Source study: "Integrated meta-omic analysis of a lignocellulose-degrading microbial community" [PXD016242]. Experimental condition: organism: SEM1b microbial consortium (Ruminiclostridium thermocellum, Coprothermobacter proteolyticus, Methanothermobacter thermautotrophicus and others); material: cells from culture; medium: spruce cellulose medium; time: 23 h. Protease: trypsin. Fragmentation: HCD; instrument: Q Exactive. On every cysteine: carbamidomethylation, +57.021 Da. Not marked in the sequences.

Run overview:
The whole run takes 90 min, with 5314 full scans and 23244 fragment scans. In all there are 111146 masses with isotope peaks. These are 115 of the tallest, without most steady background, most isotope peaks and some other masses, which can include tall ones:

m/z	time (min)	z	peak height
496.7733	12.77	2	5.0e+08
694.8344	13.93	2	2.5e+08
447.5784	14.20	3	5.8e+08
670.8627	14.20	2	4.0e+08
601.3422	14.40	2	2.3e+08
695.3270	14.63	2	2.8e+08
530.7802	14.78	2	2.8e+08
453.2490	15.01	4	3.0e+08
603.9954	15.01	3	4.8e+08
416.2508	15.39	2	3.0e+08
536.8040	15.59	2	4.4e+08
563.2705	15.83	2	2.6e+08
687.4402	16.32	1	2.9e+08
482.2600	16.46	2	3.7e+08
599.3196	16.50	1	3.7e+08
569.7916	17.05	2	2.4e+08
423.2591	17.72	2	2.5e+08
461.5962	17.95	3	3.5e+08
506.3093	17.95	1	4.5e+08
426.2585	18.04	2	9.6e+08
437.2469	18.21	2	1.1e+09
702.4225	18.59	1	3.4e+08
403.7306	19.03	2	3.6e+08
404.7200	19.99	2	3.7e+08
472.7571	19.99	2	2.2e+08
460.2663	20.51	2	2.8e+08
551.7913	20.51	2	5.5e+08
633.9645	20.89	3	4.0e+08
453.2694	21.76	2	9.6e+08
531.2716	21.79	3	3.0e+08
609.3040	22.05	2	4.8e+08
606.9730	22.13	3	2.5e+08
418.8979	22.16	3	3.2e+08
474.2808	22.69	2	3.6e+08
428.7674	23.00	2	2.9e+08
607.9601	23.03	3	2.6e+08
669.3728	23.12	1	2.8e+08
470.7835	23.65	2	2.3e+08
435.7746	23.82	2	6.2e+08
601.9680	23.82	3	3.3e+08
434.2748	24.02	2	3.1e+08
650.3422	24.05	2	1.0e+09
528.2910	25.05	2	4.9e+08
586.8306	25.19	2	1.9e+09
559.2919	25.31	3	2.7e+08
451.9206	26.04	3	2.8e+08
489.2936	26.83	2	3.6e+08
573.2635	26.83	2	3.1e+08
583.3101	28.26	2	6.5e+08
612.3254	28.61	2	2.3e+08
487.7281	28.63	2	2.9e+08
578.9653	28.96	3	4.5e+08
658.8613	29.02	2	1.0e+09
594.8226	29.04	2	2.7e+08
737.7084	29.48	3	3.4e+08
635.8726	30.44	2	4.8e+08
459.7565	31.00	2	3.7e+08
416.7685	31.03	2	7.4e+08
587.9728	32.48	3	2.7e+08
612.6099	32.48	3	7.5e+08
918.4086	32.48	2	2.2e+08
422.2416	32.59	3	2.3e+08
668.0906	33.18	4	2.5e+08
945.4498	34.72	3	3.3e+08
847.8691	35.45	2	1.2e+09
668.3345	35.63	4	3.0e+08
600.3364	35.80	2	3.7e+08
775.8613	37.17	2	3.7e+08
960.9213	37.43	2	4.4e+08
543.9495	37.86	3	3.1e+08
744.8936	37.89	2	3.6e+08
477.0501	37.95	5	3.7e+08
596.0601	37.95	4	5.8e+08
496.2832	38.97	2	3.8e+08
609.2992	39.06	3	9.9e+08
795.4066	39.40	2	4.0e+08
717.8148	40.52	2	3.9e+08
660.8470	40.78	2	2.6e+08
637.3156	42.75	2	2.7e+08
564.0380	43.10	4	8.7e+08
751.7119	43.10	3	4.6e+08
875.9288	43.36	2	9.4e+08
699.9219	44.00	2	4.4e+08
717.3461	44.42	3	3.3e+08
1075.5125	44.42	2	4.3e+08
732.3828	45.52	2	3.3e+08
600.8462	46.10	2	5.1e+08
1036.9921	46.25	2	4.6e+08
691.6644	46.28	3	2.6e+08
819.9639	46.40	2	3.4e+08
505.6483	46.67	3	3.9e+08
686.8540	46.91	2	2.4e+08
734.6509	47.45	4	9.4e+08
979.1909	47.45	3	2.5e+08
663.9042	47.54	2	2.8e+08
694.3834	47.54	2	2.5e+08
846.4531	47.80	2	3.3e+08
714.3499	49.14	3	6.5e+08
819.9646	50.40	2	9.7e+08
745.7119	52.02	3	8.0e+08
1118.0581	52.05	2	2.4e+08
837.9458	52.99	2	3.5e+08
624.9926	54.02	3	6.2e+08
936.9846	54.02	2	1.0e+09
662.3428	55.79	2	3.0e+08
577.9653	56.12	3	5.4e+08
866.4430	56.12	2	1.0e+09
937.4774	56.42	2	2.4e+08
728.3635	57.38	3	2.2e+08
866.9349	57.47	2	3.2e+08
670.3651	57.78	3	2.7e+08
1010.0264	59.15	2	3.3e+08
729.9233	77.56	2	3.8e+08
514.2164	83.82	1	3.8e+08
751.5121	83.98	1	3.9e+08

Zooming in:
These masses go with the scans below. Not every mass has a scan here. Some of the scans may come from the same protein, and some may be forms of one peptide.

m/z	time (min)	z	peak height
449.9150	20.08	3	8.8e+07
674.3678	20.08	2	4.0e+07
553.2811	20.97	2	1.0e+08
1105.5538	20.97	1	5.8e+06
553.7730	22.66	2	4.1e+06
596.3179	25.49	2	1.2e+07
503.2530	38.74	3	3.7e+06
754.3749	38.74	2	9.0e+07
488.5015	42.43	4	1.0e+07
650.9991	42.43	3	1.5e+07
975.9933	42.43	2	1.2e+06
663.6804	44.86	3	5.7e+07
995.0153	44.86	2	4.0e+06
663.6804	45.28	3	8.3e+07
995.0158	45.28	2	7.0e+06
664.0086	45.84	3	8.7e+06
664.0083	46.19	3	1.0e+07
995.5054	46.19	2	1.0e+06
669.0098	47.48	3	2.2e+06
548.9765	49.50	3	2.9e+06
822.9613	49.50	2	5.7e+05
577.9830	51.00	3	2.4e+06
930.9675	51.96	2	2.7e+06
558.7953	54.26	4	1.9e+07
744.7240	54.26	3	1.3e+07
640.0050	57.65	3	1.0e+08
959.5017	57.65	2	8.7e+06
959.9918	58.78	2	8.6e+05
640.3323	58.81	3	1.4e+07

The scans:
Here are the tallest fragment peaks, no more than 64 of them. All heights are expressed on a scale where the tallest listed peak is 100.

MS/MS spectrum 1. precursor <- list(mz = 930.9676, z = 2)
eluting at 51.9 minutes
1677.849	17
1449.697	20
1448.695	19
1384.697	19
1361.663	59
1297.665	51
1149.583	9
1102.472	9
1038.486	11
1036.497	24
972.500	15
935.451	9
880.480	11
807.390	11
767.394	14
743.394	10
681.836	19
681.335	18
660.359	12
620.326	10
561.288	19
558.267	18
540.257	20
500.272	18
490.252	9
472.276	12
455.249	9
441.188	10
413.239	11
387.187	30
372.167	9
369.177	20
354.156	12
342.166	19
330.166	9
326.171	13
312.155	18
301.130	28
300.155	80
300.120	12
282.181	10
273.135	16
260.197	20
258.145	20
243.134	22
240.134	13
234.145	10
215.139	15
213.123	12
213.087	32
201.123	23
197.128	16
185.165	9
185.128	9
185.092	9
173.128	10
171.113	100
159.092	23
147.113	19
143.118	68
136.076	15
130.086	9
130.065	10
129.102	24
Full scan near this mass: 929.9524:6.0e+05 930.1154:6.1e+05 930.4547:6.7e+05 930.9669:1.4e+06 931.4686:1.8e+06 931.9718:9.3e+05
Shortlist: {"GLELSPDITQM(ox)VADDLK": 0.99}
From: Aspartokinase (Cthe_1375, A3DF78, Acetivibrio thermocellus)
Peak annotations:
y1-H2O 129.10
y1-NH3 130.09
a2 143.12
y1 147.11
b2 171.11
LS-CO internal 173.13
SP internal 185.09
IT-H2O internal 197.13
LS internal 201.12
PD internal 213.09
IT internal 215.14
LE internal 243.13
y2 260.20
SPD internal 300.12
b3 300.16
ELS-H2O internal 312.16
PDI internal 326.17
ELS internal 330.17
b4 413.24
a5 472.28
y4 490.25
b5 500.27
y5 561.29
y6 660.36
y12²⁺ 681.34
y12²⁺ 13C 681.84
y7-CH4SO 743.39
y7 807.39
y8 935.45
y9-CH4SO 972.50
y9 1036.50
y10 1149.58
y12-CH4SO 1297.67
y12 1361.66
y13-CH4SO 1384.70
y13 1448.70
y13 13C 1449.70

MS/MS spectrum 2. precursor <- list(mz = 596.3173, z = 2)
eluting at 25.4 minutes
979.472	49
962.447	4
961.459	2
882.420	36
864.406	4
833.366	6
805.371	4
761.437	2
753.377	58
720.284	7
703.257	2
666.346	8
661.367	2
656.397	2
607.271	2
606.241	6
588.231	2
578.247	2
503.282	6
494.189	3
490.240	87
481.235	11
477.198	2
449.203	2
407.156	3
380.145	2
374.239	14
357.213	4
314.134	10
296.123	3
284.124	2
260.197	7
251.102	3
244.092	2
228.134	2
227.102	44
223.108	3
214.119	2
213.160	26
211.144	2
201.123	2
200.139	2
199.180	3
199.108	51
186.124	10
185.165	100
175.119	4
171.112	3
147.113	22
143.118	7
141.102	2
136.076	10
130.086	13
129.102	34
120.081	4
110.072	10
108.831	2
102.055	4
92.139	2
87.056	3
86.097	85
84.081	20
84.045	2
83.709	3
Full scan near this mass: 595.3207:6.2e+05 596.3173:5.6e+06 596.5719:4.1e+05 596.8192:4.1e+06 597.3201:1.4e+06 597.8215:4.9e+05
Shortlist: {"VLPESYENLK": 0.99}
From: Aspartokinase (Cthe_1375, A3DF78, Acetivibrio thermocellus)
Peak annotations:
imm E-H2O 84.05
imm K-NH3 84.08
imm L/I 86.10
imm N 87.06
imm E 102.06
y1-H2O 129.10
y1-NH3 130.09
imm Y 136.08
y1 147.11
a2 185.17
PE-CO internal 199.11
NL-CO internal 200.14
LP internal 211.14
b2 213.16
SY-CO internal 223.11
PE internal 227.10
NL internal 228.13
EN internal 244.09
SY internal 251.10
y2 260.20
PES-H2O internal 296.12
PES internal 314.13
y3-NH3 357.21
y3 374.24
ESY internal 380.15
YEN internal 407.16
PESY internal 477.20
y8-H2O²⁺ 481.24
y8²⁺ 490.24
SYEN internal 494.19
y4 503.28
PESYE internal 606.24
y5 666.35
PESYEN internal 720.28
y6 753.38
y7-H2O 864.41
y7 882.42
y8-H2O 961.46
y8-NH3 962.45
y8 979.47

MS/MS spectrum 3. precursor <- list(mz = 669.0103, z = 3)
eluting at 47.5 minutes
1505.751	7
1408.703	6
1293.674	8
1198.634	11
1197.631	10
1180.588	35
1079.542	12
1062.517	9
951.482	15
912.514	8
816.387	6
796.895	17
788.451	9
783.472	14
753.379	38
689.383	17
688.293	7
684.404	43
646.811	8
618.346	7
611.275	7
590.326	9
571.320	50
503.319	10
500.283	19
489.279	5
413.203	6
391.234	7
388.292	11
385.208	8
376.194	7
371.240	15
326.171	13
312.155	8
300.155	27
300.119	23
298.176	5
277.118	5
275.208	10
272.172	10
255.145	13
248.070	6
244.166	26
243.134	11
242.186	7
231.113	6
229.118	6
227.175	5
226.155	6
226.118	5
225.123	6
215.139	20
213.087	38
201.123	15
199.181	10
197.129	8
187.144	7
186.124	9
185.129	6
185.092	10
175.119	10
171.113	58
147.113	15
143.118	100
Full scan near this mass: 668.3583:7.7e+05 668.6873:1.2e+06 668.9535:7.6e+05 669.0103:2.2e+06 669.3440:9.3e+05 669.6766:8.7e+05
Relative to scan 1, this peptide measures about 144.09 Da heavier. The peaks in common include scan 1's b2, b3 and y1. Moved by the same mass: scan 1's y7 to 951.48 (y8 here), y8 to 1079.54 (y9 here), y9 to 1180.59 (y10 here), y10 to 1293.67 (y11 here), y12 to 1505.75 (y13 here).
Shortlist: {"GLELSPDITQM(diox)VADDLKK": 0.90}
From: Aspartokinase (Cthe_1375, A3DF78, Acetivibrio thermocellus)
Peak annotations:
a2 143.12
y1 147.11
b2 171.11
SP internal 185.09
IT-CO internal 187.14
IT-H2O internal 197.13
LS internal 201.12
PD internal 213.09
IT internal 215.14
LE-H2O internal 225.12
DI internal 229.12
LK internal 242.19
LE internal 243.13
y2 275.21
LSP internal 298.18
SPD internal 300.12
b3 300.16
PDI internal 326.17
y3 388.29
LSPD internal 413.20
y4 503.32
y5 618.35
y6 689.38
y13²⁺ 753.38
y7 788.45
y14²⁺ 796.90
y8 951.48
y9-NH3 1062.52
y9 1079.54
y10 1180.59
y11 1293.67
y12 1408.70
y13 1505.75

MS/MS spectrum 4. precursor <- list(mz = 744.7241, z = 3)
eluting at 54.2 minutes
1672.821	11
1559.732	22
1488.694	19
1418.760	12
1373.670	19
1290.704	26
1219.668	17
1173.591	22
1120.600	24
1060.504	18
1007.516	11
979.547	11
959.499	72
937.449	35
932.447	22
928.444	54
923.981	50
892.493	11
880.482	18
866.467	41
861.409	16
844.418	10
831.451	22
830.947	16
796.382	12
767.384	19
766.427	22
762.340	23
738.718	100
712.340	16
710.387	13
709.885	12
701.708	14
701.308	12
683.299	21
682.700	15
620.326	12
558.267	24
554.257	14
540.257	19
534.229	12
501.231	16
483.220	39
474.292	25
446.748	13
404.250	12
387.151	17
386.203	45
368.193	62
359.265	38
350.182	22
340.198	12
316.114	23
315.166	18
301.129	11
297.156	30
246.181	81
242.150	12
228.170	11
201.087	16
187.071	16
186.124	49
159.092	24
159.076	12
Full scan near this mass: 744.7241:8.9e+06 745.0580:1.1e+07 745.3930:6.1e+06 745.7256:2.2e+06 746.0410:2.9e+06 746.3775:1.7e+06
Shortlist: {"EGKADAELQAVIDRFDDIVK": 0.99}
From: Aspartokinase (Cthe_1375, A3DF78, Acetivibrio thermocellus)
Peak annotations:
a2 159.08
GK internal 186.12
b2 187.07
AE internal 201.09
y2-H2O 228.17
LQ internal 242.15
y2 246.18
b3-H2O 297.16
b3 315.17
DAE internal 316.11
y3 359.27
b4-H2O 368.19
b4 386.20
ADAE internal 387.15
y7²⁺ 446.75
y4 474.29
b5-H2O 483.22
b5 501.23
DRFD internal 534.23
b6-H2O 554.26
y18³⁺ 682.70
b7-H2O 683.30
b7 701.31
y19³⁺ 701.71
y12²⁺ 709.89
y12²⁺ 13C 710.39
p-H2O³⁺ 738.72
y13²⁺ 766.43
b8-H2O 796.38
y14²⁺ 830.95
y14²⁺ 13C 831.45
y15²⁺ 866.47
y7 892.49
y16²⁺ 923.98
b17-H2O²⁺ 928.44
b17²⁺ 937.45
y17²⁺ 959.50
y8 1007.52
y9 1120.60
y10 1219.67
y11 1290.70
y12 1418.76
Likely co-fragmented peptide: HYASVPGWASAEVIFSEGLSK, charge 3, m/z 745.71; its peaks: b2 301.13, y4 404.25, b5 558.27, y6 620.33, b7 712.34, y8 880.48, y9 979.55

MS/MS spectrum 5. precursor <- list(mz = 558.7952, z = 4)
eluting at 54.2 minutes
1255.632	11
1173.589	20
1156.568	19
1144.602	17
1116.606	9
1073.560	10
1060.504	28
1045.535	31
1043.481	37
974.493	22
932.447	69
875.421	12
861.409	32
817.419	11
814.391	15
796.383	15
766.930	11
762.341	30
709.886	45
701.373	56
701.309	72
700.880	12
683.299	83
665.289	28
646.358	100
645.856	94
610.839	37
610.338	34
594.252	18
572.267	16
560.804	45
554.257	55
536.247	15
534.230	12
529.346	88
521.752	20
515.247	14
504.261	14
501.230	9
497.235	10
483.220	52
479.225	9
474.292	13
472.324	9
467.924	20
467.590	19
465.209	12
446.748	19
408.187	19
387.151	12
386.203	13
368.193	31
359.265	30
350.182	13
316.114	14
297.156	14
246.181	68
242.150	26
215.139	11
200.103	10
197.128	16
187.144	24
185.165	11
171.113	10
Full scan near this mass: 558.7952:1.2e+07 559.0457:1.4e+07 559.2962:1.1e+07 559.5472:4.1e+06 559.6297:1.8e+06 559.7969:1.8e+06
Same neutral mass as scan 4, in a different charge state and at about the same time. Shared peaks include that scan's b4, b5, b7, y2, y3, y4, y7²⁺ and y12²⁺.
Shortlist: {"EGKADAELQAVIDRFDDIVK": 0.99}
From: Aspartokinase (Cthe_1375, A3DF78, Acetivibrio thermocellus)
Peak annotations:
AV internal 171.11
QA internal 200.10
LQ internal 242.15
y2 246.18
b3-H2O 297.16
DAE internal 316.11
y3 359.27
b4-H2O 368.19
b4 386.20
ADAE internal 387.15
y7²⁺ 446.75
y4 474.29
b5-H2O 483.22
b5 501.23
y8²⁺ 504.26
DRFD internal 534.23
b6-H2O 554.26
y9²⁺ 560.80
b6 572.27
y10²⁺ 610.34
y10²⁺ 13C 610.84
y11²⁺ 645.86
y11²⁺ 13C 646.36
b7-H2O 683.30
y12-H2O²⁺ 700.88
b7 701.31
y12-NH3²⁺ 701.37
y12²⁺ 709.89
b8-H2O 796.38
b8 814.39

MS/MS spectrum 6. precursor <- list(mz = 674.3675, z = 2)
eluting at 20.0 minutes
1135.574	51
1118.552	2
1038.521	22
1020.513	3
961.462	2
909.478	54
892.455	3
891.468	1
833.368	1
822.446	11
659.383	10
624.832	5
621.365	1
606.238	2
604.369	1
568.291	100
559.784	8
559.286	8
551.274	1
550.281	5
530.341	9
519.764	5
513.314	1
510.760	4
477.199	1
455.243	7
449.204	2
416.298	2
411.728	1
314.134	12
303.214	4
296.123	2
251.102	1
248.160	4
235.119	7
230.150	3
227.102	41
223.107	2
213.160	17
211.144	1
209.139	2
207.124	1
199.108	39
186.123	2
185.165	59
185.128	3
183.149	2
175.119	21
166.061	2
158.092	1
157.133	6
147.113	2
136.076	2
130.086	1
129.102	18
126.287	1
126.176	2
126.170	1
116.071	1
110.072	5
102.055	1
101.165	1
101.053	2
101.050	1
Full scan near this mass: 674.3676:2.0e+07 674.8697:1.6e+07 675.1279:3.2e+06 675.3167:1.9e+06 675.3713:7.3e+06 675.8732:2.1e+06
Against scan 2, this peptide measures about 156.10 Da heavier. Recurring here: scan 2's b2. Shifted by that mass: scan 2's y1 to 303.21 (y2 here), y2 to 416.30 (y3 here), y3 to 530.34 (y4 here), y4 to 659.38 (y5 here), y5 to 822.45 (y6 here).
Shortlist: {"VLPESYENLKR": 0.99}
From: Aspartokinase (Cthe_1375, A3DF78, Acetivibrio thermocellus)
Peak annotations:
imm E 102.06
imm Y 136.08
y1-NH3 158.09
y1 175.12
LP-CO internal 183.15
a2 185.17
PE-CO internal 199.11
LP internal 211.14
b2 213.16
SY-CO internal 223.11
PE internal 227.10
SY internal 251.10
PES-H2O internal 296.12
y2 303.21
PES internal 314.13
y6²⁺ 411.73
y3 416.30
y7²⁺ 455.24
PESY internal 477.20
y8-H2O²⁺ 510.76
y4-NH3 513.31
y8²⁺ 519.76
y4 530.34
y9-H2O²⁺ 559.29
y9-H2O²⁺ 13C 559.78
y9²⁺ 568.29
PESYE internal 606.24
y10²⁺ 624.83
y5 659.38
y6 822.45
y7-H2O 891.47
y7-NH3 892.46
y7 909.48
y8-H2O 1020.51
y8 1038.52
y9-NH3 1118.55
y9 1135.57

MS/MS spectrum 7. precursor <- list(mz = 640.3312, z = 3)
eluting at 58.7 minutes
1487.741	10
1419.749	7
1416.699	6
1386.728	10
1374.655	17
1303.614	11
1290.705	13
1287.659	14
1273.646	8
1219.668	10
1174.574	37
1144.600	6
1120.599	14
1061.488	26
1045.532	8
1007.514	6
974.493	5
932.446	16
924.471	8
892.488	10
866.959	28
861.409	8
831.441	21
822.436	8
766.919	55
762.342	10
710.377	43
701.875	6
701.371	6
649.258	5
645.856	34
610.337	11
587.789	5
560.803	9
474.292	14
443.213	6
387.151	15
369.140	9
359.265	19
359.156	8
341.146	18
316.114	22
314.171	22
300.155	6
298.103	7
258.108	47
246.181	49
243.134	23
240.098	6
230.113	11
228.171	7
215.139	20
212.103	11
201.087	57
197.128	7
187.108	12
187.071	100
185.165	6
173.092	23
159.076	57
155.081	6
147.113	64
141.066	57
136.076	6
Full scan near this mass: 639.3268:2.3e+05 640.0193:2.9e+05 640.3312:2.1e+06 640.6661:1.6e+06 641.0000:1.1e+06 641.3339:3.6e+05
Relative to scan 4, this peptide measures about 313.18 Da lighter. The peaks in common include that scan's y2, y3, y4, y7, y8, y9, y10 and y11.
Shortlist: {"ADAELQ(deam)AVIDRFDDIVK": 0.99}
From: Aspartokinase (Cthe_1375, A3DF78, Acetivibrio thermocellus)
Peak annotations:
y1 147.11
a2 159.08
AE-CO internal 173.09
b2 187.07
AE internal 201.09
EL-CO internal 215.14
y2-H2O 228.17
a3 230.11
b3-H2O 240.10
EL internal 243.13
y2 246.18
b3 258.11
DAE-H2O internal 298.10
Q(deam)AV internal 300.16
AEL internal 314.17
DAE internal 316.11
a4 359.16
y3 359.27
b4-H2O 369.14
b4 387.15
AELQ(deam) internal 443.21
y4 474.29
y9²⁺ 560.80
y10²⁺ 610.34
y11²⁺ 645.86
y12-H2O²⁺ 701.37
y12-H2O²⁺ 13C 701.88
y12²⁺ 710.38
y13²⁺ 766.92
y14-H2O²⁺ 822.44
y14²⁺ 831.44
y15²⁺ 866.96
y7 892.49
y16²⁺ 924.47
y8 1007.51
y9 1120.60
y10 1219.67
y11 1290.71
y12 1419.75

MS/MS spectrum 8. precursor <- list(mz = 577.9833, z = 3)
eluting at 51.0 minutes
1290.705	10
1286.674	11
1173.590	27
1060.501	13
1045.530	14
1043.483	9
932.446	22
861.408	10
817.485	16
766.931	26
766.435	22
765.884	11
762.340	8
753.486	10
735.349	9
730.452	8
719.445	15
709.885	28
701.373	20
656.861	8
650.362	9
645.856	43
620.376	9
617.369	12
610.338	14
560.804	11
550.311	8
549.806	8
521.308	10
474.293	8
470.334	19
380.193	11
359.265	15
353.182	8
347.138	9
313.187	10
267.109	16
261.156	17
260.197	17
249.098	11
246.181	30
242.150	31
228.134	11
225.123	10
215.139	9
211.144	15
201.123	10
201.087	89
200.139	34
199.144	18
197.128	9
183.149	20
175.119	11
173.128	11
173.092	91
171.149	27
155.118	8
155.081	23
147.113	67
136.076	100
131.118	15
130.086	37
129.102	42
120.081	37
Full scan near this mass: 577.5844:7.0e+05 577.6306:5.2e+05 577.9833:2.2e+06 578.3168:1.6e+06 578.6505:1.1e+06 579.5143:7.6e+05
Relative to scan 4, this peptide measures about 500.22 Da lighter. The peaks in common include that scan's y2, y3, y4, y11, y12²⁺ and y13²⁺. Shifted by that mass: scan 4's b7 to 201.09 (b2 here).
Shortlist: {"AELQAVIDRFDDIVK": 0.99}
From: Aspartokinase (Cthe_1375, A3DF78, Acetivibrio thermocellus)
Peak annotations:
imm F 120.08
y1-H2O 129.10
y1-NH3 130.09
y1 147.11
a2 173.09
b2 201.09
y2 246.18
LQA internal 313.19
y3 359.27
y4 474.29
y9²⁺ 560.80
y10²⁺ 610.34
y11²⁺ 645.86
y12-NH3²⁺ 701.37
y12²⁺ 709.89
y13²⁺ 766.44
y13²⁺ 13C 766.93
y11 1290.71

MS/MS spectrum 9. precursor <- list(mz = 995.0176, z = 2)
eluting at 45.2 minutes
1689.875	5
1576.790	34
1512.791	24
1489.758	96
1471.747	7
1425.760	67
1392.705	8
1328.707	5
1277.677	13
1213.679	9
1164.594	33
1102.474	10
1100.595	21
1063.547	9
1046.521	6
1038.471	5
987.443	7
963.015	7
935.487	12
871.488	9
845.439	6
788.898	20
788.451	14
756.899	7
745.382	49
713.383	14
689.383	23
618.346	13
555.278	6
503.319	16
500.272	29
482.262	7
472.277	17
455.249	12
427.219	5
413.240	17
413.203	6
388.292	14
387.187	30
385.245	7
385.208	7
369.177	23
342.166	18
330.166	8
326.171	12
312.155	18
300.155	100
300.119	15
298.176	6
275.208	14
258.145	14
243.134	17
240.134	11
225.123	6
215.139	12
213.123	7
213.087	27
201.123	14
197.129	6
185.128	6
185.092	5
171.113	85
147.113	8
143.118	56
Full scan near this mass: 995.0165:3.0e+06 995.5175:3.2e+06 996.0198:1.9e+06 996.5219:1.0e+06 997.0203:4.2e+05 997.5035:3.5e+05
Relative to scan 1, this peptide measures about 128.10 Da heavier. Shared peaks include scan 1's b2, b3, b4, b5 and y1. Moved by the same mass: that scan's y2 to 388.29 (y3 here), y4 to 618.35 (y5 here), y5 to 689.38 (y6 here), y6 to 788.45 (y7 here), y7 to 935.49 (y8 here).
Shortlist: {"GLELSPDITQM(ox)VADDLKK": 0.99}
From: Aspartokinase (Cthe_1375, A3DF78, Acetivibrio thermocellus)
Peak annotations:
a2 143.12
y1 147.11
b2 171.11
SP internal 185.09
IT-H2O internal 197.13
LS internal 201.12
PD internal 213.09
IT internal 215.14
LE-H2O internal 225.12
LE internal 243.13
y2 275.21
LSP internal 298.18
SPD internal 300.12
b3 300.16
ELS-H2O internal 312.16
PDI internal 326.17
ELS internal 330.17
a4 385.25
y3 388.29
LSPD internal 413.20
b4 413.24
ELSP internal 427.22
a5 472.28
b5-H2O 482.26
b5 500.27
y4 503.32
PDITQ internal 555.28
y5 618.35
y6 689.38
y13-CH4SO²⁺ 713.38
y13²⁺ 745.38
y14-CH4SO²⁺ 756.90
y7 788.45
y14²⁺ 788.90
y15²⁺ 845.44
y8-CH4SO 871.49
y8 935.49
p-CH4SO²⁺ 963.02
y9-NH3 1046.52
y9 1063.55
y10-CH4SO 1100.60
y10 1164.59
y11-CH4SO 1213.68
y11 1277.68
y12-CH4SO 1328.71
y12 1392.71
y13-CH4SO 1425.76
y13-H2O 1471.75
y13 1489.76
y14-CH4SO 1512.79
y14 1576.79
y15 1689.88

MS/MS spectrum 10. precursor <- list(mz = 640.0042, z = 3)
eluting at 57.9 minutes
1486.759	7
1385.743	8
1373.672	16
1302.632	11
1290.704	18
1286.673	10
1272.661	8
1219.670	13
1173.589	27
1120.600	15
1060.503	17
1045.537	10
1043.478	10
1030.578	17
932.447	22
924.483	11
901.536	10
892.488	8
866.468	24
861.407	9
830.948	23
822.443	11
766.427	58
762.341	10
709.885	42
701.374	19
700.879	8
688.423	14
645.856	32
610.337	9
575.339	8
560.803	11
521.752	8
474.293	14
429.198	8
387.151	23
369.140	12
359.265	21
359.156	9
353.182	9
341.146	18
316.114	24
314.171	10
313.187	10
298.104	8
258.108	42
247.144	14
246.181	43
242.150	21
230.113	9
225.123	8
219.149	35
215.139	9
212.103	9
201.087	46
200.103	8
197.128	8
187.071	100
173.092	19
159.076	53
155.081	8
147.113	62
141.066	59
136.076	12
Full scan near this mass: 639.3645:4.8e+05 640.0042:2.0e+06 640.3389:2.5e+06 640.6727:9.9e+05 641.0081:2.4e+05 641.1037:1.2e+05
Compared with scan 7, this peptide measures about 0.98 Da lighter. Recurring here: that scan's y4, y7, y9, y9²⁺, y10, y10²⁺, y11 and y11²⁺. Shifted by that mass, divided by the ion's charge: that scan's y12²⁺ to 709.89, y13²⁺ to 766.43, y14²⁺ to 830.95, y15²⁺ to 866.47.
Shortlist: {"ADAELQAVIDRFDDIVK": 0.99}
From: Aspartokinase (Cthe_1375, A3DF78, Acetivibrio thermocellus)
Peak annotations:
y1 147.11
a2 159.08
AE-CO internal 173.09
b2 187.07
QA internal 200.10
AE internal 201.09
a3 230.11
LQ internal 242.15
y2 246.18
b3 258.11
DAE-H2O internal 298.10
LQA internal 313.19
AEL internal 314.17
DAE internal 316.11
a4 359.16
y3 359.27
b4-H2O 369.14
b4 387.15
DAEL internal 429.20
y4 474.29
y9²⁺ 560.80
y10²⁺ 610.34
y11²⁺ 645.86
y12-H2O²⁺ 700.88
y12-NH3²⁺ 701.37
y12²⁺ 709.89
y13²⁺ 766.43
y14²⁺ 830.95
y15²⁺ 866.47
y7 892.49
y9 1120.60
y10 1219.67
y11 1290.70

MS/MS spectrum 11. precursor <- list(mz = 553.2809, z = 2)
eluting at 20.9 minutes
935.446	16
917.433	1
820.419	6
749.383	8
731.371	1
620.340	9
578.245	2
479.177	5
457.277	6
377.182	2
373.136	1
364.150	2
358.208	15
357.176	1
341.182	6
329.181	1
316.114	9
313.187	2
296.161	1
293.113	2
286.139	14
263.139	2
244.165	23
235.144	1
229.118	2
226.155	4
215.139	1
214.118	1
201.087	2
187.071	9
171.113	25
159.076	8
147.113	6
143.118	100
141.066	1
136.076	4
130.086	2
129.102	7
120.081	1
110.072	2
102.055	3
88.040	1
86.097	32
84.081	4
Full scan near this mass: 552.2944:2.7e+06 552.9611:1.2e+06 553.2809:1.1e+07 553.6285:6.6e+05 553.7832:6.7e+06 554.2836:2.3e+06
Shortlist: {"GIDAEYVNPK": 0.99}
From: Aspartokinase (Cthe_1375, A3DF78, Acetivibrio thermocellus)
Peak annotations:
imm K-NH3 84.08
imm L/I 86.10
imm D 88.04
imm E 102.06
y1-H2O 129.10
y1-NH3 130.09
imm Y 136.08
a2 143.12
y1 147.11
DA-CO internal 159.08
b2 171.11
DA internal 187.07
AE internal 201.09
VN internal 214.12
y2-H2O 226.16
ID internal 229.12
YV-CO internal 235.14
y2 244.17
YV internal 263.14
b3 286.14
EY internal 293.11
DAE internal 316.11
a4 329.18
y3-NH3 341.18
b4 357.18
y3 358.21
AEY internal 364.15
YVN internal 377.18
y4 457.28
DAEY internal 479.18
y5 620.34
y6-H2O 731.37
y6 749.38
y7 820.42
y8-H2O 917.43
y8 935.45

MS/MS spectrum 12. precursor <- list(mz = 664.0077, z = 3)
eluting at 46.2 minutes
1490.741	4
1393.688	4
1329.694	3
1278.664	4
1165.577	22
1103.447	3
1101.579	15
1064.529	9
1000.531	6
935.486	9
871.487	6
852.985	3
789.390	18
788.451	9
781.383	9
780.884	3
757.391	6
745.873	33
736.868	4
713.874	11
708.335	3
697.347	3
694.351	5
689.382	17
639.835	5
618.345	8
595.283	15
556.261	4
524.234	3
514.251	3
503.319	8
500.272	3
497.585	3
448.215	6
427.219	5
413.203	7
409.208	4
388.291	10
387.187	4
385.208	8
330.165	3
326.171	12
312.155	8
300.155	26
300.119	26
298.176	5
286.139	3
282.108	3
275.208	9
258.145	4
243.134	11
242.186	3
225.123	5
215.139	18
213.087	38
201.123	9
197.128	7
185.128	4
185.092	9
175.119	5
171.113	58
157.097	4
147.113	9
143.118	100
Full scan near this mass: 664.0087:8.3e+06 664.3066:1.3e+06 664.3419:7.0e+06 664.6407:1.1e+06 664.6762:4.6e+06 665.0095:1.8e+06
Compared with scan 9, the neutral mass is about 0.98 Da heavier. Shared peaks include that scan's y1, y2, y3, y4, y5, y6, y7 and y8. Shifted by that mass: that scan's y9 to 1064.53, y10 to 1165.58, y11 to 1278.66, y12 to 1393.69, y13 to 1490.74.
Shortlist: {"GLELSPDITQ(deam)M(ox)VADDLKK": 0.99}
From: Aspartokinase (Cthe_1375, A3DF78, Acetivibrio thermocellus)
Peak annotations:
a2 143.12
y1 147.11
SP-CO internal 157.10
b2 171.11
SP internal 185.09
IT-H2O internal 197.13
LS internal 201.12
PD internal 213.09
IT internal 215.14
LE-H2O internal 225.12
LK internal 242.19
LE internal 243.13
y2 275.21
SPD-H2O internal 282.11
VAD internal 286.14
LSP internal 298.18
SPD internal 300.12
b3 300.16
ELS-H2O internal 312.16
PDI internal 326.17
ELS internal 330.17
y3 388.29
LSPD internal 413.20
ELSP internal 427.22
b5 500.27
y4 503.32
PDITQ(deam) internal 556.26
y5 618.35
y11²⁺ 639.84
y6 689.38
y12²⁺ 697.35
y13-CH4SO²⁺ 713.87
y13-H2O²⁺ 736.87
y13²⁺ 745.87
y14-CH4SO²⁺ 757.39
y14-NH3²⁺ 780.88
y7 788.45
y14²⁺ 789.39
y8-CH4SO 871.49
y8 935.49
y9-CH4SO 1000.53
y9 1064.53
y10-CH4SO 1101.58
y10 1165.58
y11 1278.66
y12-CH4SO 1329.69
y12 1393.69
y13 1490.74

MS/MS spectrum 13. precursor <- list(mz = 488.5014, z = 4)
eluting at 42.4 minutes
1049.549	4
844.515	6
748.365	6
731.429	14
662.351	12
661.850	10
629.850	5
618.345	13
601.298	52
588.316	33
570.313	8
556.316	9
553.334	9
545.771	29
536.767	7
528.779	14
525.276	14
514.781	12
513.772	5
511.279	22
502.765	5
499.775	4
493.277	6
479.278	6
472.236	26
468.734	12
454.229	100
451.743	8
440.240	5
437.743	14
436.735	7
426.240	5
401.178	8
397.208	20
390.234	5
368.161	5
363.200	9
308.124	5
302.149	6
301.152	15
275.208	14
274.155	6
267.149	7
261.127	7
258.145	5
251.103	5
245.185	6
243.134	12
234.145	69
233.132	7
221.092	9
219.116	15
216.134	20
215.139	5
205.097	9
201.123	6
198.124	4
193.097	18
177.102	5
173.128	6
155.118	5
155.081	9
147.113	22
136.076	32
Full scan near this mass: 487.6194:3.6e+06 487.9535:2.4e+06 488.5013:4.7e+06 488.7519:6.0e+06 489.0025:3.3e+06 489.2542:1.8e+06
Shortlist: {"ERDKIM(ox)IFPGFFGYSK": 0.99}
From: Aspartokinase (Cthe_1375, A3DF78, Acetivibrio thermocellus)
Peak annotations:
imm Y 136.08
y1 147.11
PG internal 155.08
GF-CO internal 177.10
GY-CO internal 193.10
GF internal 205.10
y2-H2O 216.13
GY internal 221.09
IM(ox)-CO internal 233.13
y2 234.15
YS internal 251.10
IM(ox) internal 261.13
y5²⁺ 301.15
FPG internal 302.15
GYS internal 308.12
FGY internal 368.16
y3 397.21
b3 401.18
b7²⁺ 451.74
y4 454.23
b8²⁺ 525.28
y5 601.30
y6 748.37
b8 1049.55

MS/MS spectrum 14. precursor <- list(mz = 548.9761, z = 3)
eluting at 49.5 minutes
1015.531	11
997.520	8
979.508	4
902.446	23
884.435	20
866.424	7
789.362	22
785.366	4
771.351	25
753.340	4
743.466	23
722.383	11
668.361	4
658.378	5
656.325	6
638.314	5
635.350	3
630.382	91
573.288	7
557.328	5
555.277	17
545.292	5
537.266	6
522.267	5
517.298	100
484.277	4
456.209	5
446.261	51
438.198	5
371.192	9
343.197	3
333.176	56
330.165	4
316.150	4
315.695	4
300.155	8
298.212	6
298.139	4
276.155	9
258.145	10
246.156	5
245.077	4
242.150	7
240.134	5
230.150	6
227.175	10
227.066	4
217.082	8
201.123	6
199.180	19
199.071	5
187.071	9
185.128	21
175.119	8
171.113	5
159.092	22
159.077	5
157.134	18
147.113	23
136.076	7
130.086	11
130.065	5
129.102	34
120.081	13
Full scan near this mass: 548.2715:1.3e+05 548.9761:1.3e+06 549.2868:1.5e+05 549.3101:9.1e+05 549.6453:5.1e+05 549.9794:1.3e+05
Shortlist: {"EDTKVTDLLIALGEK": 0.99}
From: Aspartokinase (Cthe_1375, A3DF78, Acetivibrio thermocellus)
Peak annotations:
y1-H2O 129.10
y1-NH3 130.09
y1 147.11
IA-CO internal 157.13
GE-CO internal 159.08
LG internal 171.11
IA internal 185.13
GE internal 187.07
LL-CO internal 199.18
VT internal 201.12
a2 217.08
b2-H2O 227.07
LL internal 227.18
TK internal 230.15
ALG internal 242.15
b2 245.08
y2-H2O 258.15
y2 276.16
LIA internal 298.21
LGE internal 300.16
y6²⁺ 315.70
y3-NH3 316.15
TDL internal 330.17
y3 333.18
ALGE internal 371.19
y4 446.26
b4-H2O 456.21
y5 517.30
a5 545.29
b5-H2O 555.28
b5 573.29
y6 630.38
b6-H2O 656.33
y7 743.47
b7-H2O 771.35
b7 789.36
b8-H2O 884.44
b8 902.45
b9-H2O 997.52
b9 1015.53

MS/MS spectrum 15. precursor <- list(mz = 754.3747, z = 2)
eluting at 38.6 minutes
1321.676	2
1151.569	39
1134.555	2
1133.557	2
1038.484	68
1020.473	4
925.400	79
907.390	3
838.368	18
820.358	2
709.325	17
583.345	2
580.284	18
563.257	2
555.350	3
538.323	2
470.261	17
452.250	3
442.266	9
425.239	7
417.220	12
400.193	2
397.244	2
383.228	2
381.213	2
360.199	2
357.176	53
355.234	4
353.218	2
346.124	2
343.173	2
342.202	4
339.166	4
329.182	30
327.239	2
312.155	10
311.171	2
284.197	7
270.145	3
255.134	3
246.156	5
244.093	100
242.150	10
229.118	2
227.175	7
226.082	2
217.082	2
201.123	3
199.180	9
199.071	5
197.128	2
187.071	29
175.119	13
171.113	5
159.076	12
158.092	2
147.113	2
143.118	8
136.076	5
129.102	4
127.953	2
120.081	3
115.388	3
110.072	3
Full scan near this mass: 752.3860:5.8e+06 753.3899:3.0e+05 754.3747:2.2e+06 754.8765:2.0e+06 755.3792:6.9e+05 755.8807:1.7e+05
Shortlist: {"DAGLLLSEEYGNAR": 0.99}
From: Aspartokinase (Cthe_1375, A3DF78, Acetivibrio thermocellus)
Peak annotations:
imm Y 136.08
GL-CO internal 143.12
y1-NH3 158.09
a2 159.08
GL internal 171.11
y1 175.12
b2 187.07
SE-H2O internal 199.07
LL-CO internal 199.18
LS internal 201.12
SE internal 217.08
b3-H2O 226.08
LL internal 227.18
AGL internal 242.15
b3 244.09
y2 246.16
GLL internal 284.20
a4 329.18
b4-H2O 339.17
y3-NH3 343.17
SEE internal 346.12
AGLL internal 355.23
b4 357.18
y3 360.20
y4-NH3 400.19
y4 417.22
a5 442.27
b5-H2O 452.25
b5 470.26
a6 555.35
y5-NH3 563.26
y5 580.28
b6 583.35
y6 709.33
y7-H2O 820.36
y7 838.37
y8-H2O 907.39
y8 925.40
y9-H2O 1020.47
y9 1038.48
y10-H2O 1133.56
y10-H2O 13C 1134.56
y10 1151.57
y12 1321.68

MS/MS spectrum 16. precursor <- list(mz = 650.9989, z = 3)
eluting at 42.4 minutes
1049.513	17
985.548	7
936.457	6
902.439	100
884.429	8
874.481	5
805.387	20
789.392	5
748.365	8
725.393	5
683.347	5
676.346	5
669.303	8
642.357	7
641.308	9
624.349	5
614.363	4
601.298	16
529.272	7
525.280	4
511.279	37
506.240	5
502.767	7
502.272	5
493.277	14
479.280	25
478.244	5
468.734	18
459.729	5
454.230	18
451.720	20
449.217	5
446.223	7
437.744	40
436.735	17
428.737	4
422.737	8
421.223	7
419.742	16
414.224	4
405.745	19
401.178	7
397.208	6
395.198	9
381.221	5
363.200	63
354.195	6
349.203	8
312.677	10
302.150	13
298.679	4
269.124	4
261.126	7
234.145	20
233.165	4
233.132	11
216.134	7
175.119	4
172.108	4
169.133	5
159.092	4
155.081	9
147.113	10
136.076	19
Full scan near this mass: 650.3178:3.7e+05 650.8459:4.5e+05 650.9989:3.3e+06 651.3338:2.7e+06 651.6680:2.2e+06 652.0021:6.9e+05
Same neutral mass as scan 13, at another charge and at about the same time. Recurring here: that scan's b3, b8²⁺, y1, y2, y3, y4, y5 and y6.
Shortlist: {"ERDKIM(ox)IFPGFFGYSK": 0.99}
From: Aspartokinase (Cthe_1375, A3DF78, Acetivibrio thermocellus)
Peak annotations:
imm Y 136.08
y1 147.11
PG internal 155.08
y2-H2O 216.13
IM(ox)-CO internal 233.13
y2 234.15
IM(ox) internal 261.13
b2-NH3 269.12
FPG internal 302.15
b5-H2O²⁺ 312.68
b6²⁺ 395.20
y3 397.21
b3 401.18
FPGF internal 449.22
y8²⁺ 451.72
y4 454.23
PGFFG internal 506.24
b8²⁺ 525.28
b4 529.27
y5 601.30
a5 614.36
b5-H2O 624.35
b5 642.36
PGFFGY internal 669.30
b6-CH4SO 725.39
y6 748.37
b6 789.39
y7 805.39
y8-H2O 884.43
y8 902.44
b8-CH4SO 985.55
y9 1049.51

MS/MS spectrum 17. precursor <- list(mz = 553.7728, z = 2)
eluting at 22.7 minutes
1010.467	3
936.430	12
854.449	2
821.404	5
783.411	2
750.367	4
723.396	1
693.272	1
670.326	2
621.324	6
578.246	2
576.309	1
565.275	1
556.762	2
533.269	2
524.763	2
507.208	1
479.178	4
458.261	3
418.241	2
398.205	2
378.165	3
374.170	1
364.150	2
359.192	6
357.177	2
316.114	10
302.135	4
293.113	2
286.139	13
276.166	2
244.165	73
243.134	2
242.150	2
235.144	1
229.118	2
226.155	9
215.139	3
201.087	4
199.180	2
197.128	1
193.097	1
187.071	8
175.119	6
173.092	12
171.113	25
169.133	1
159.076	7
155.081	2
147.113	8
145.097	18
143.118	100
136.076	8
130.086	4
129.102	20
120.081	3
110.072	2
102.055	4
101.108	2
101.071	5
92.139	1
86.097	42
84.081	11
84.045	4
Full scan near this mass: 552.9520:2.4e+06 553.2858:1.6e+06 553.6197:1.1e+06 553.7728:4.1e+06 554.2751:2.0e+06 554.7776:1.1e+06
Compared with scan 11, this peptide measures about 0.98 Da heavier. Shared peaks include that scan's b2, b3, b4, y1 and y2. Shifted by that mass: scan 11's y3 to 359.19, y4 to 458.26, y5 to 621.32, y6 to 750.37, y7 to 821.40.
Shortlist: {"GIDAEYVN(deam)PK": 0.99}
From: Aspartokinase (Cthe_1375, A3DF78, Acetivibrio thermocellus)
Peak annotations:
imm E-H2O 84.05
imm K-NH3 84.08
imm L/I 86.10
imm K 101.11
imm E 102.06
y1-H2O 129.10
y1-NH3 130.09
imm Y 136.08
a2 143.12
y1 147.11
DA-CO internal 159.08
b2 171.11
AE-CO internal 173.09
DA internal 187.07
AE internal 201.09
y2-H2O 226.16
ID internal 229.12
y2 244.17
b3 286.14
EY internal 293.11
DAE internal 316.11
b4 357.18
y3 359.19
AEY internal 364.15
YVN(deam) internal 378.17
y4 458.26
DAEY internal 479.18
EYVN(deam) internal 507.21
y5 621.32
y6 750.37
y7 821.40
y8 936.43

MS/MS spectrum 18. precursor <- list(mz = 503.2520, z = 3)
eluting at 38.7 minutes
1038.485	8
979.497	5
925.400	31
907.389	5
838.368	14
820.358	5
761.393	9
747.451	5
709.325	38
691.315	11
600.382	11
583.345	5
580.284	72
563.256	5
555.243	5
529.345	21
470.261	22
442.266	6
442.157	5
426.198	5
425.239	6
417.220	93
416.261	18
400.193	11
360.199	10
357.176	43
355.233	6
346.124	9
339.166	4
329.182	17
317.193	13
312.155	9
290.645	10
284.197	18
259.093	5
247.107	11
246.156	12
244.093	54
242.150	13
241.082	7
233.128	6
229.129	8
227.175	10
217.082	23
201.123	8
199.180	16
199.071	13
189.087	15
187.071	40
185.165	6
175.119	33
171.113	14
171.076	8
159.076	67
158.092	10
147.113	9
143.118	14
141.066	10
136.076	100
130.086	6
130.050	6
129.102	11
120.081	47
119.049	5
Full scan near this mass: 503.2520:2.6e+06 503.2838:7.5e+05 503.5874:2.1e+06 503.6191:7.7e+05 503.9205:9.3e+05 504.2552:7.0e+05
Same neutral mass as scan 15, at another charge and at about the same time. Shared peaks include that scan's y2, y3, y4, y5, y6, y7, y8 and y9.
Shortlist: {"DAGLLLSEEYGNAR": 0.99}
From: Aspartokinase (Cthe_1375, A3DF78, Acetivibrio thermocellus)
Peak annotations:
imm Y 136.08
GL-CO internal 143.12
y1-NH3 158.09
a2 159.08
GL internal 171.11
y1 175.12
b2 187.07
SE-CO internal 189.09
SE-H2O internal 199.07
LL-CO internal 199.18
LS internal 201.12
SE internal 217.08
LL internal 227.18
y2-NH3 229.13
EE-H2O internal 241.08
AGL internal 242.15
b3 244.09
y2 246.16
EE internal 259.09
GLL internal 284.20
y5²⁺ 290.65
a4 329.18
b4-H2O 339.17
SEE internal 346.12
AGLL internal 355.23
b4 357.18
y3 360.20
y4-NH3 400.19
y4 417.22
a5 442.27
b5 470.26
y5-NH3 563.26
y5 580.28
b6 583.35
y6-H2O 691.32
y6 709.33
y7-H2O 820.36
y7 838.37
y8-H2O 907.39
y8 925.40
y9 1038.49

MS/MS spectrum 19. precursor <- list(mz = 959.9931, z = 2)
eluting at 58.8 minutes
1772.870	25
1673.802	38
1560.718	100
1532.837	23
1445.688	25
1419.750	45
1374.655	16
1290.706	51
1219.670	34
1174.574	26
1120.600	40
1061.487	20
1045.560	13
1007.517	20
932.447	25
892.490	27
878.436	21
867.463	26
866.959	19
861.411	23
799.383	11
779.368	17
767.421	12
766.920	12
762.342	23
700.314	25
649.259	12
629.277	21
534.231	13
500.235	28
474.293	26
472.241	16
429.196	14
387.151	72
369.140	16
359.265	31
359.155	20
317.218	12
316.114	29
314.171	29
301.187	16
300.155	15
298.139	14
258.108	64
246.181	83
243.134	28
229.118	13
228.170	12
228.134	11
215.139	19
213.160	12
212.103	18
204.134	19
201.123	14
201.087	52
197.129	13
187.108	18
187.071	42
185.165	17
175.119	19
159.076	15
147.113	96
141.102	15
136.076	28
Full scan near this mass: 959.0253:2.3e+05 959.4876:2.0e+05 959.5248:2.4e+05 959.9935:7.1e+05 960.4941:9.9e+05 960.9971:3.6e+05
The same neutral mass as scan 7, in a different charge state and at about the same time. Shared peaks include that scan's y7, y8, y9, y10, y11, y12, y13²⁺ and y15²⁺.
Shortlist: {"ADAELQ(deam)AVIDRFDDIVK": 0.99}
From: Aspartokinase (Cthe_1375, A3DF78, Acetivibrio thermocellus)
Peak annotations:
y1 147.11
a2 159.08
VI-CO internal 185.17
b2 187.07
AE internal 201.09
ID-CO internal 201.12
VI internal 213.16
EL-CO internal 215.14
y2-H2O 228.17
ID internal 229.12
EL internal 243.13
y2 246.18
b3 258.11
Q(deam)AV internal 300.16
AEL internal 314.17
DAE internal 316.11
a4 359.16
y3 359.27
b4-H2O 369.14
b4 387.15
DAEL internal 429.20
a5 472.24
y4 474.29
b5 500.24
DRFD internal 534.23
b6 629.28
b7 700.31
y13²⁺ 766.92
y13²⁺ 13C 767.42
b8 799.38
y15²⁺ 866.96
y15²⁺ 13C 867.46
y7 892.49
y8 1007.52
y9 1120.60
y10 1219.67
y11 1290.71
y12 1419.75
b13 1445.69
y13 1532.84
b14 1560.72
b15 1673.80
b16 1772.87

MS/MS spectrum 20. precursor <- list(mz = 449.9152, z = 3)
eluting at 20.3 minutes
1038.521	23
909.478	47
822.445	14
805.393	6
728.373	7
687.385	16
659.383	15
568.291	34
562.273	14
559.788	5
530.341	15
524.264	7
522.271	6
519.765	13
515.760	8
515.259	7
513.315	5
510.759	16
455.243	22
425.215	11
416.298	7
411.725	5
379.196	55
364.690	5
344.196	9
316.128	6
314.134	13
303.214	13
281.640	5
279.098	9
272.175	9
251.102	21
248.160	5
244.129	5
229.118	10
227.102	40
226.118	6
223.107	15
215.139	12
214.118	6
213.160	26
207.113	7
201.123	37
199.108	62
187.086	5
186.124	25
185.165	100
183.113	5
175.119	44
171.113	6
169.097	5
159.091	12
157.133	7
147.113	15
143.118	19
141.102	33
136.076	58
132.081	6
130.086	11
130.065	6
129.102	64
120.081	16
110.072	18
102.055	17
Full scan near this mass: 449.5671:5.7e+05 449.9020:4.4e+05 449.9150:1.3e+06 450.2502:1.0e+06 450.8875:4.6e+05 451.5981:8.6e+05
Same neutral mass as scan 6, in a different charge state and at about the same time. Shared peaks include scan 6's y5, y6, y6²⁺, y7, y7²⁺, y8, y8²⁺ and y9²⁺.
Shortlist: {"VLPESYENLKR": 0.99}
From: Aspartokinase (Cthe_1375, A3DF78, Acetivibrio thermocellus)
Peak annotations:
imm E 102.06
imm Y 136.08
y1 175.12
a2 185.17
PE-CO internal 199.11
b2 213.16
SY-CO internal 223.11
PE internal 227.10
SY internal 251.10
y2 303.21
PES internal 314.13
y9³⁺ 379.20
y6²⁺ 411.73
y3 416.30
y7²⁺ 455.24
y8-H2O²⁺ 510.76
y4-NH3 513.32
y8²⁺ 519.77
y4 530.34
y9²⁺ 568.29
y5 659.38
y6 822.45
y7 909.48
y8 1038.52

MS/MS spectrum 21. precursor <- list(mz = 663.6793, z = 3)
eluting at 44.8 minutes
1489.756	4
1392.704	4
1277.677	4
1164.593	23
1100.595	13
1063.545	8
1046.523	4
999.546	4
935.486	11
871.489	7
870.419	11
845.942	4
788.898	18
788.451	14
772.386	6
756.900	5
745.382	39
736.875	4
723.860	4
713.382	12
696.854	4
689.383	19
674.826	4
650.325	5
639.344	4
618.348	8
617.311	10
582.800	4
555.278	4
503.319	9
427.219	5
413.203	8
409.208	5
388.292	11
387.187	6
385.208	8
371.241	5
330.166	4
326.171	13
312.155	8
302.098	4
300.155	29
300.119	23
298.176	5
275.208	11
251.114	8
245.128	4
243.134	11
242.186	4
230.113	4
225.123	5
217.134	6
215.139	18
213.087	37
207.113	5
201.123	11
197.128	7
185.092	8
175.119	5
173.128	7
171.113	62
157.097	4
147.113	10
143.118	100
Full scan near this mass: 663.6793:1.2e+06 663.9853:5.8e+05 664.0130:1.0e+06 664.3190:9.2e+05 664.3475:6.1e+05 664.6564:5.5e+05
The same neutral mass as scan 9, in a different charge state and at about the same time. The peaks in common include scan 9's y8, y9, y10, y11, y12, y13, y13²⁺ and y14²⁺.
Shortlist: {"GLELSPDITQM(ox)VADDLKK": 0.99}
From: Aspartokinase (Cthe_1375, A3DF78, Acetivibrio thermocellus)
Peak annotations:
a2 143.12
y1 147.11
SP-CO internal 157.10
b2 171.11
LS-CO internal 173.13
SP internal 185.09
IT-H2O internal 197.13
LS internal 201.12
PD internal 213.09
IT internal 215.14
LE-H2O internal 225.12
TQ internal 230.11
LK internal 242.19
LE internal 243.13
y2 275.21
LSP internal 298.18
SPD internal 300.12
b3 300.16
ADD internal 302.10
ELS-H2O internal 312.16
PDI internal 326.17
ELS internal 330.17
y3 388.29
LSPD internal 413.20
ELSP internal 427.22
y4 503.32
PDITQ internal 555.28
y10²⁺ 582.80
y5 618.35
y11²⁺ 639.34
y6 689.38
y12²⁺ 696.85
y13-CH4SO²⁺ 713.38
y13-NH3²⁺ 736.88
y13²⁺ 745.38
y14-CH4SO²⁺ 756.90
y7 788.45
y14²⁺ 788.90
y8-CH4SO 871.49
y8 935.49
y9-CH4SO 999.55
y9-NH3 1046.52
y9 1063.55
y10-CH4SO 1100.60
y10 1164.59
y11 1277.68
y12 1392.70
y13 1489.76

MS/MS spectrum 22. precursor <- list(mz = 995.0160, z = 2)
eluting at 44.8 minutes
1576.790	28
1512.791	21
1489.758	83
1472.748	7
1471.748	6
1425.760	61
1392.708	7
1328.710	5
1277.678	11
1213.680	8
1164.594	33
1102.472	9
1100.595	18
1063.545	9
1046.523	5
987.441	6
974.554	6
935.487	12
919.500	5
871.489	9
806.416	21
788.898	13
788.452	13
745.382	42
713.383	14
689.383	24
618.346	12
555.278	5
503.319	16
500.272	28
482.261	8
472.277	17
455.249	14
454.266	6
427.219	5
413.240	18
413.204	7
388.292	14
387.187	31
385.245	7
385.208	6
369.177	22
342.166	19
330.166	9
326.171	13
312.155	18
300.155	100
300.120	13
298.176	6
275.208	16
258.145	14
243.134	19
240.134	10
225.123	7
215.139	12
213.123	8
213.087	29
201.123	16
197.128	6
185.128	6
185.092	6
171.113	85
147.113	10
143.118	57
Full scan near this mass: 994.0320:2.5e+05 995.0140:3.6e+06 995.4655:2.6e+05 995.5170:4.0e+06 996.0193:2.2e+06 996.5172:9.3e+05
The same neutral mass as scan 21, in a different charge state and at about the same time. Shared peaks include that scan's y8, y9, y10, y11, y12, y13, y13²⁺ and y14²⁺.
Shortlist: {"GLELSPDITQM(ox)VADDLKK": 0.99}
From: Aspartokinase (Cthe_1375, A3DF78, Acetivibrio thermocellus)
Peak annotations:
a2 143.12
y1 147.11
b2 171.11
SP internal 185.09
IT-H2O internal 197.13
LS internal 201.12
PD internal 213.09
IT internal 215.14
LE-H2O internal 225.12
LE internal 243.13
y2 275.21
LSP internal 298.18
SPD internal 300.12
b3 300.16
ELS-H2O internal 312.16
PDI internal 326.17
ELS internal 330.17
a4 385.25
y3 388.29
LSPD internal 413.20
b4 413.24
ELSP internal 427.22
a5 472.28
b5-H2O 482.26
b5 500.27
y4 503.32
PDITQ internal 555.28
y5 618.35
y6 689.38
y13-CH4SO²⁺ 713.38
y13²⁺ 745.38
y7 788.45
y14²⁺ 788.90
y8-CH4SO 871.49
y8 935.49
y9-NH3 1046.52
y9 1063.55
y10-CH4SO 1100.60
y10 1164.59
y11-CH4SO 1213.68
y11 1277.68
y12-CH4SO 1328.71
y12 1392.71
y13-CH4SO 1425.76
y13-H2O 1471.75
y13-H2O 13C 1472.75
y13 1489.76
y14-CH4SO 1512.79
y14 1576.79

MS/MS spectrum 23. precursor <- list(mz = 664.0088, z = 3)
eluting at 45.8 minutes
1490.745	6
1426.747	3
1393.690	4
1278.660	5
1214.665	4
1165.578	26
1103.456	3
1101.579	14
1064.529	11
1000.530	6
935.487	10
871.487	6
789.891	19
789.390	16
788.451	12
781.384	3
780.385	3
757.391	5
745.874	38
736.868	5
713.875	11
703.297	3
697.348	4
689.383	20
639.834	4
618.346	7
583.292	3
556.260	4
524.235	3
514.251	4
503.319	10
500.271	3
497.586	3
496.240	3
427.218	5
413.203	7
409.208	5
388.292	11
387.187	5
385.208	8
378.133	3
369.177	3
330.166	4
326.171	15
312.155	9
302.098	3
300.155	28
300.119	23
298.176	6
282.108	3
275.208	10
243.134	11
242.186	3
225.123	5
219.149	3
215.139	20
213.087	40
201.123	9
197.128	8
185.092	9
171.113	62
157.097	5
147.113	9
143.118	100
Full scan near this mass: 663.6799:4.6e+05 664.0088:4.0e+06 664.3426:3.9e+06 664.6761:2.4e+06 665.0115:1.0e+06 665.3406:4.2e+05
Same precursor as scan 12 and at about the same time. Recurring here: scan 12's y10, y11, y11²⁺, y12, y12²⁺, y13, y13²⁺ and y14²⁺.
Shortlist: {"GLELSPDITQ(deam)M(ox)VADDLKK": 0.99}
From: Aspartokinase (Cthe_1375, A3DF78, Acetivibrio thermocellus)
Peak annotations:
a2 143.12
y1 147.11
SP-CO internal 157.10
b2 171.11
SP internal 185.09
IT-H2O internal 197.13
LS internal 201.12
PD internal 213.09
IT internal 215.14
LE-H2O internal 225.12
LK internal 242.19
LE internal 243.13
y2 275.21
SPD-H2O internal 282.11
LSP internal 298.18
SPD internal 300.12
b3 300.16
ADD internal 302.10
ELS-H2O internal 312.16
PDI internal 326.17
ELS internal 330.17
TQ(deam)M(ox) internal 378.13
y3 388.29
LSPD internal 413.20
ELSP internal 427.22
b5 500.27
y4 503.32
PDITQ(deam) internal 556.26
y10²⁺ 583.29
y5 618.35
y11²⁺ 639.83
y6 689.38
y12²⁺ 697.35
PDITQ(deam)M(ox) internal 703.30
y13-CH4SO²⁺ 713.88
y13-H2O²⁺ 736.87
y13²⁺ 745.87
y14-CH4SO²⁺ 757.39
y14-H2O²⁺ 780.39
y7 788.45
y14²⁺ 789.39
y14²⁺ 13C 789.89
y8-CH4SO 871.49
y8 935.49
y9-CH4SO 1000.53
y9 1064.53
y10-CH4SO 1101.58
y10 1165.58
y11-CH4SO 1214.67
y11 1278.66
y12 1393.69
y13-CH4SO 1426.75
y13 1490.75

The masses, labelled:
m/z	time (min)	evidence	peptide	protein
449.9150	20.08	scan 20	VLPESYENLKR	Aspartokinase (A3DF78)
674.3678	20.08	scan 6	VLPESYENLKR	Aspartokinase (A3DF78)
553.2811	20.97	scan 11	GIDAEYVNPK	Aspartokinase (A3DF78)
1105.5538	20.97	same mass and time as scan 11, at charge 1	GIDAEYVNPK	Aspartokinase (A3DF78)
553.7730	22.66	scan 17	GIDAEYVN(deam)PK	Aspartokinase (A3DF78)
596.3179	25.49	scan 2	VLPESYENLK	Aspartokinase (A3DF78)
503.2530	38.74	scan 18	DAGLLLSEEYGNAR	Aspartokinase (A3DF78)
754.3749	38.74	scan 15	DAGLLLSEEYGNAR	Aspartokinase (A3DF78)
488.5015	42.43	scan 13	ERDKIM(ox)IFPGFFGYSK	Aspartokinase (A3DF78)
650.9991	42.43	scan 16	ERDKIM(ox)IFPGFFGYSK	Aspartokinase (A3DF78)
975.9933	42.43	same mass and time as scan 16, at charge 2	ERDKIM(ox)IFPGFFGYSK	Aspartokinase (A3DF78)
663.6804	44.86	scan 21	GLELSPDITQM(ox)VADDLKK	Aspartokinase (A3DF78)
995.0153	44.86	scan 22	GLELSPDITQM(ox)VADDLKK	Aspartokinase (A3DF78)
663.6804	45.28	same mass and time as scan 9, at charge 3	GLELSPDITQM(ox)VADDLKK	Aspartokinase (A3DF78)
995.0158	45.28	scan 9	GLELSPDITQM(ox)VADDLKK	Aspartokinase (A3DF78)
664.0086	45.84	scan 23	GLELSPDITQ(deam)M(ox)VADDLKK	Aspartokinase (A3DF78)
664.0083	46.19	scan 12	GLELSPDITQ(deam)M(ox)VADDLKK	Aspartokinase (A3DF78)
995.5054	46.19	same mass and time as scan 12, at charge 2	GLELSPDITQ(deam)M(ox)VADDLKK	Aspartokinase (A3DF78)
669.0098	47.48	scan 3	GLELSPDITQM(diox)VADDLKK	Aspartokinase (A3DF78)
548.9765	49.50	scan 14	EDTKVTDLLIALGEK	Aspartokinase (A3DF78)
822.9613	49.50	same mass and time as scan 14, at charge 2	EDTKVTDLLIALGEK	Aspartokinase (A3DF78)
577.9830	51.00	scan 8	AELQAVIDRFDDIVK	Aspartokinase (A3DF78)
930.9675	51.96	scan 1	GLELSPDITQM(ox)VADDLK	Aspartokinase (A3DF78)
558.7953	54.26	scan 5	EGKADAELQAVIDRFDDIVK	Aspartokinase (A3DF78)
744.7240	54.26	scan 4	EGKADAELQAVIDRFDDIVK	Aspartokinase (A3DF78)
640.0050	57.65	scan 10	ADAELQAVIDRFDDIVK	Aspartokinase (A3DF78)
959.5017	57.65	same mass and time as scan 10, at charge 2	ADAELQAVIDRFDDIVK	Aspartokinase (A3DF78)
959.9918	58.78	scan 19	ADAELQ(deam)AVIDRFDDIVK	Aspartokinase (A3DF78)
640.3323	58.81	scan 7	ADAELQ(deam)AVIDRFDDIVK	Aspartokinase (A3DF78)

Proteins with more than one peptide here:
- Scans 1, 2, 3, 4, 5, 6, 7, 8, 9, 10, 11, 12, 13, 14, 15, 16, 17, 18, 19, 20, 21, 22 and 23: 11 peptides of Aspartokinase (Cthe_1375, A3DF78, Acetivibrio thermocellus). These scans cover residues 44-58, 62-99, 135-169 and 172-187 of its 449 residues.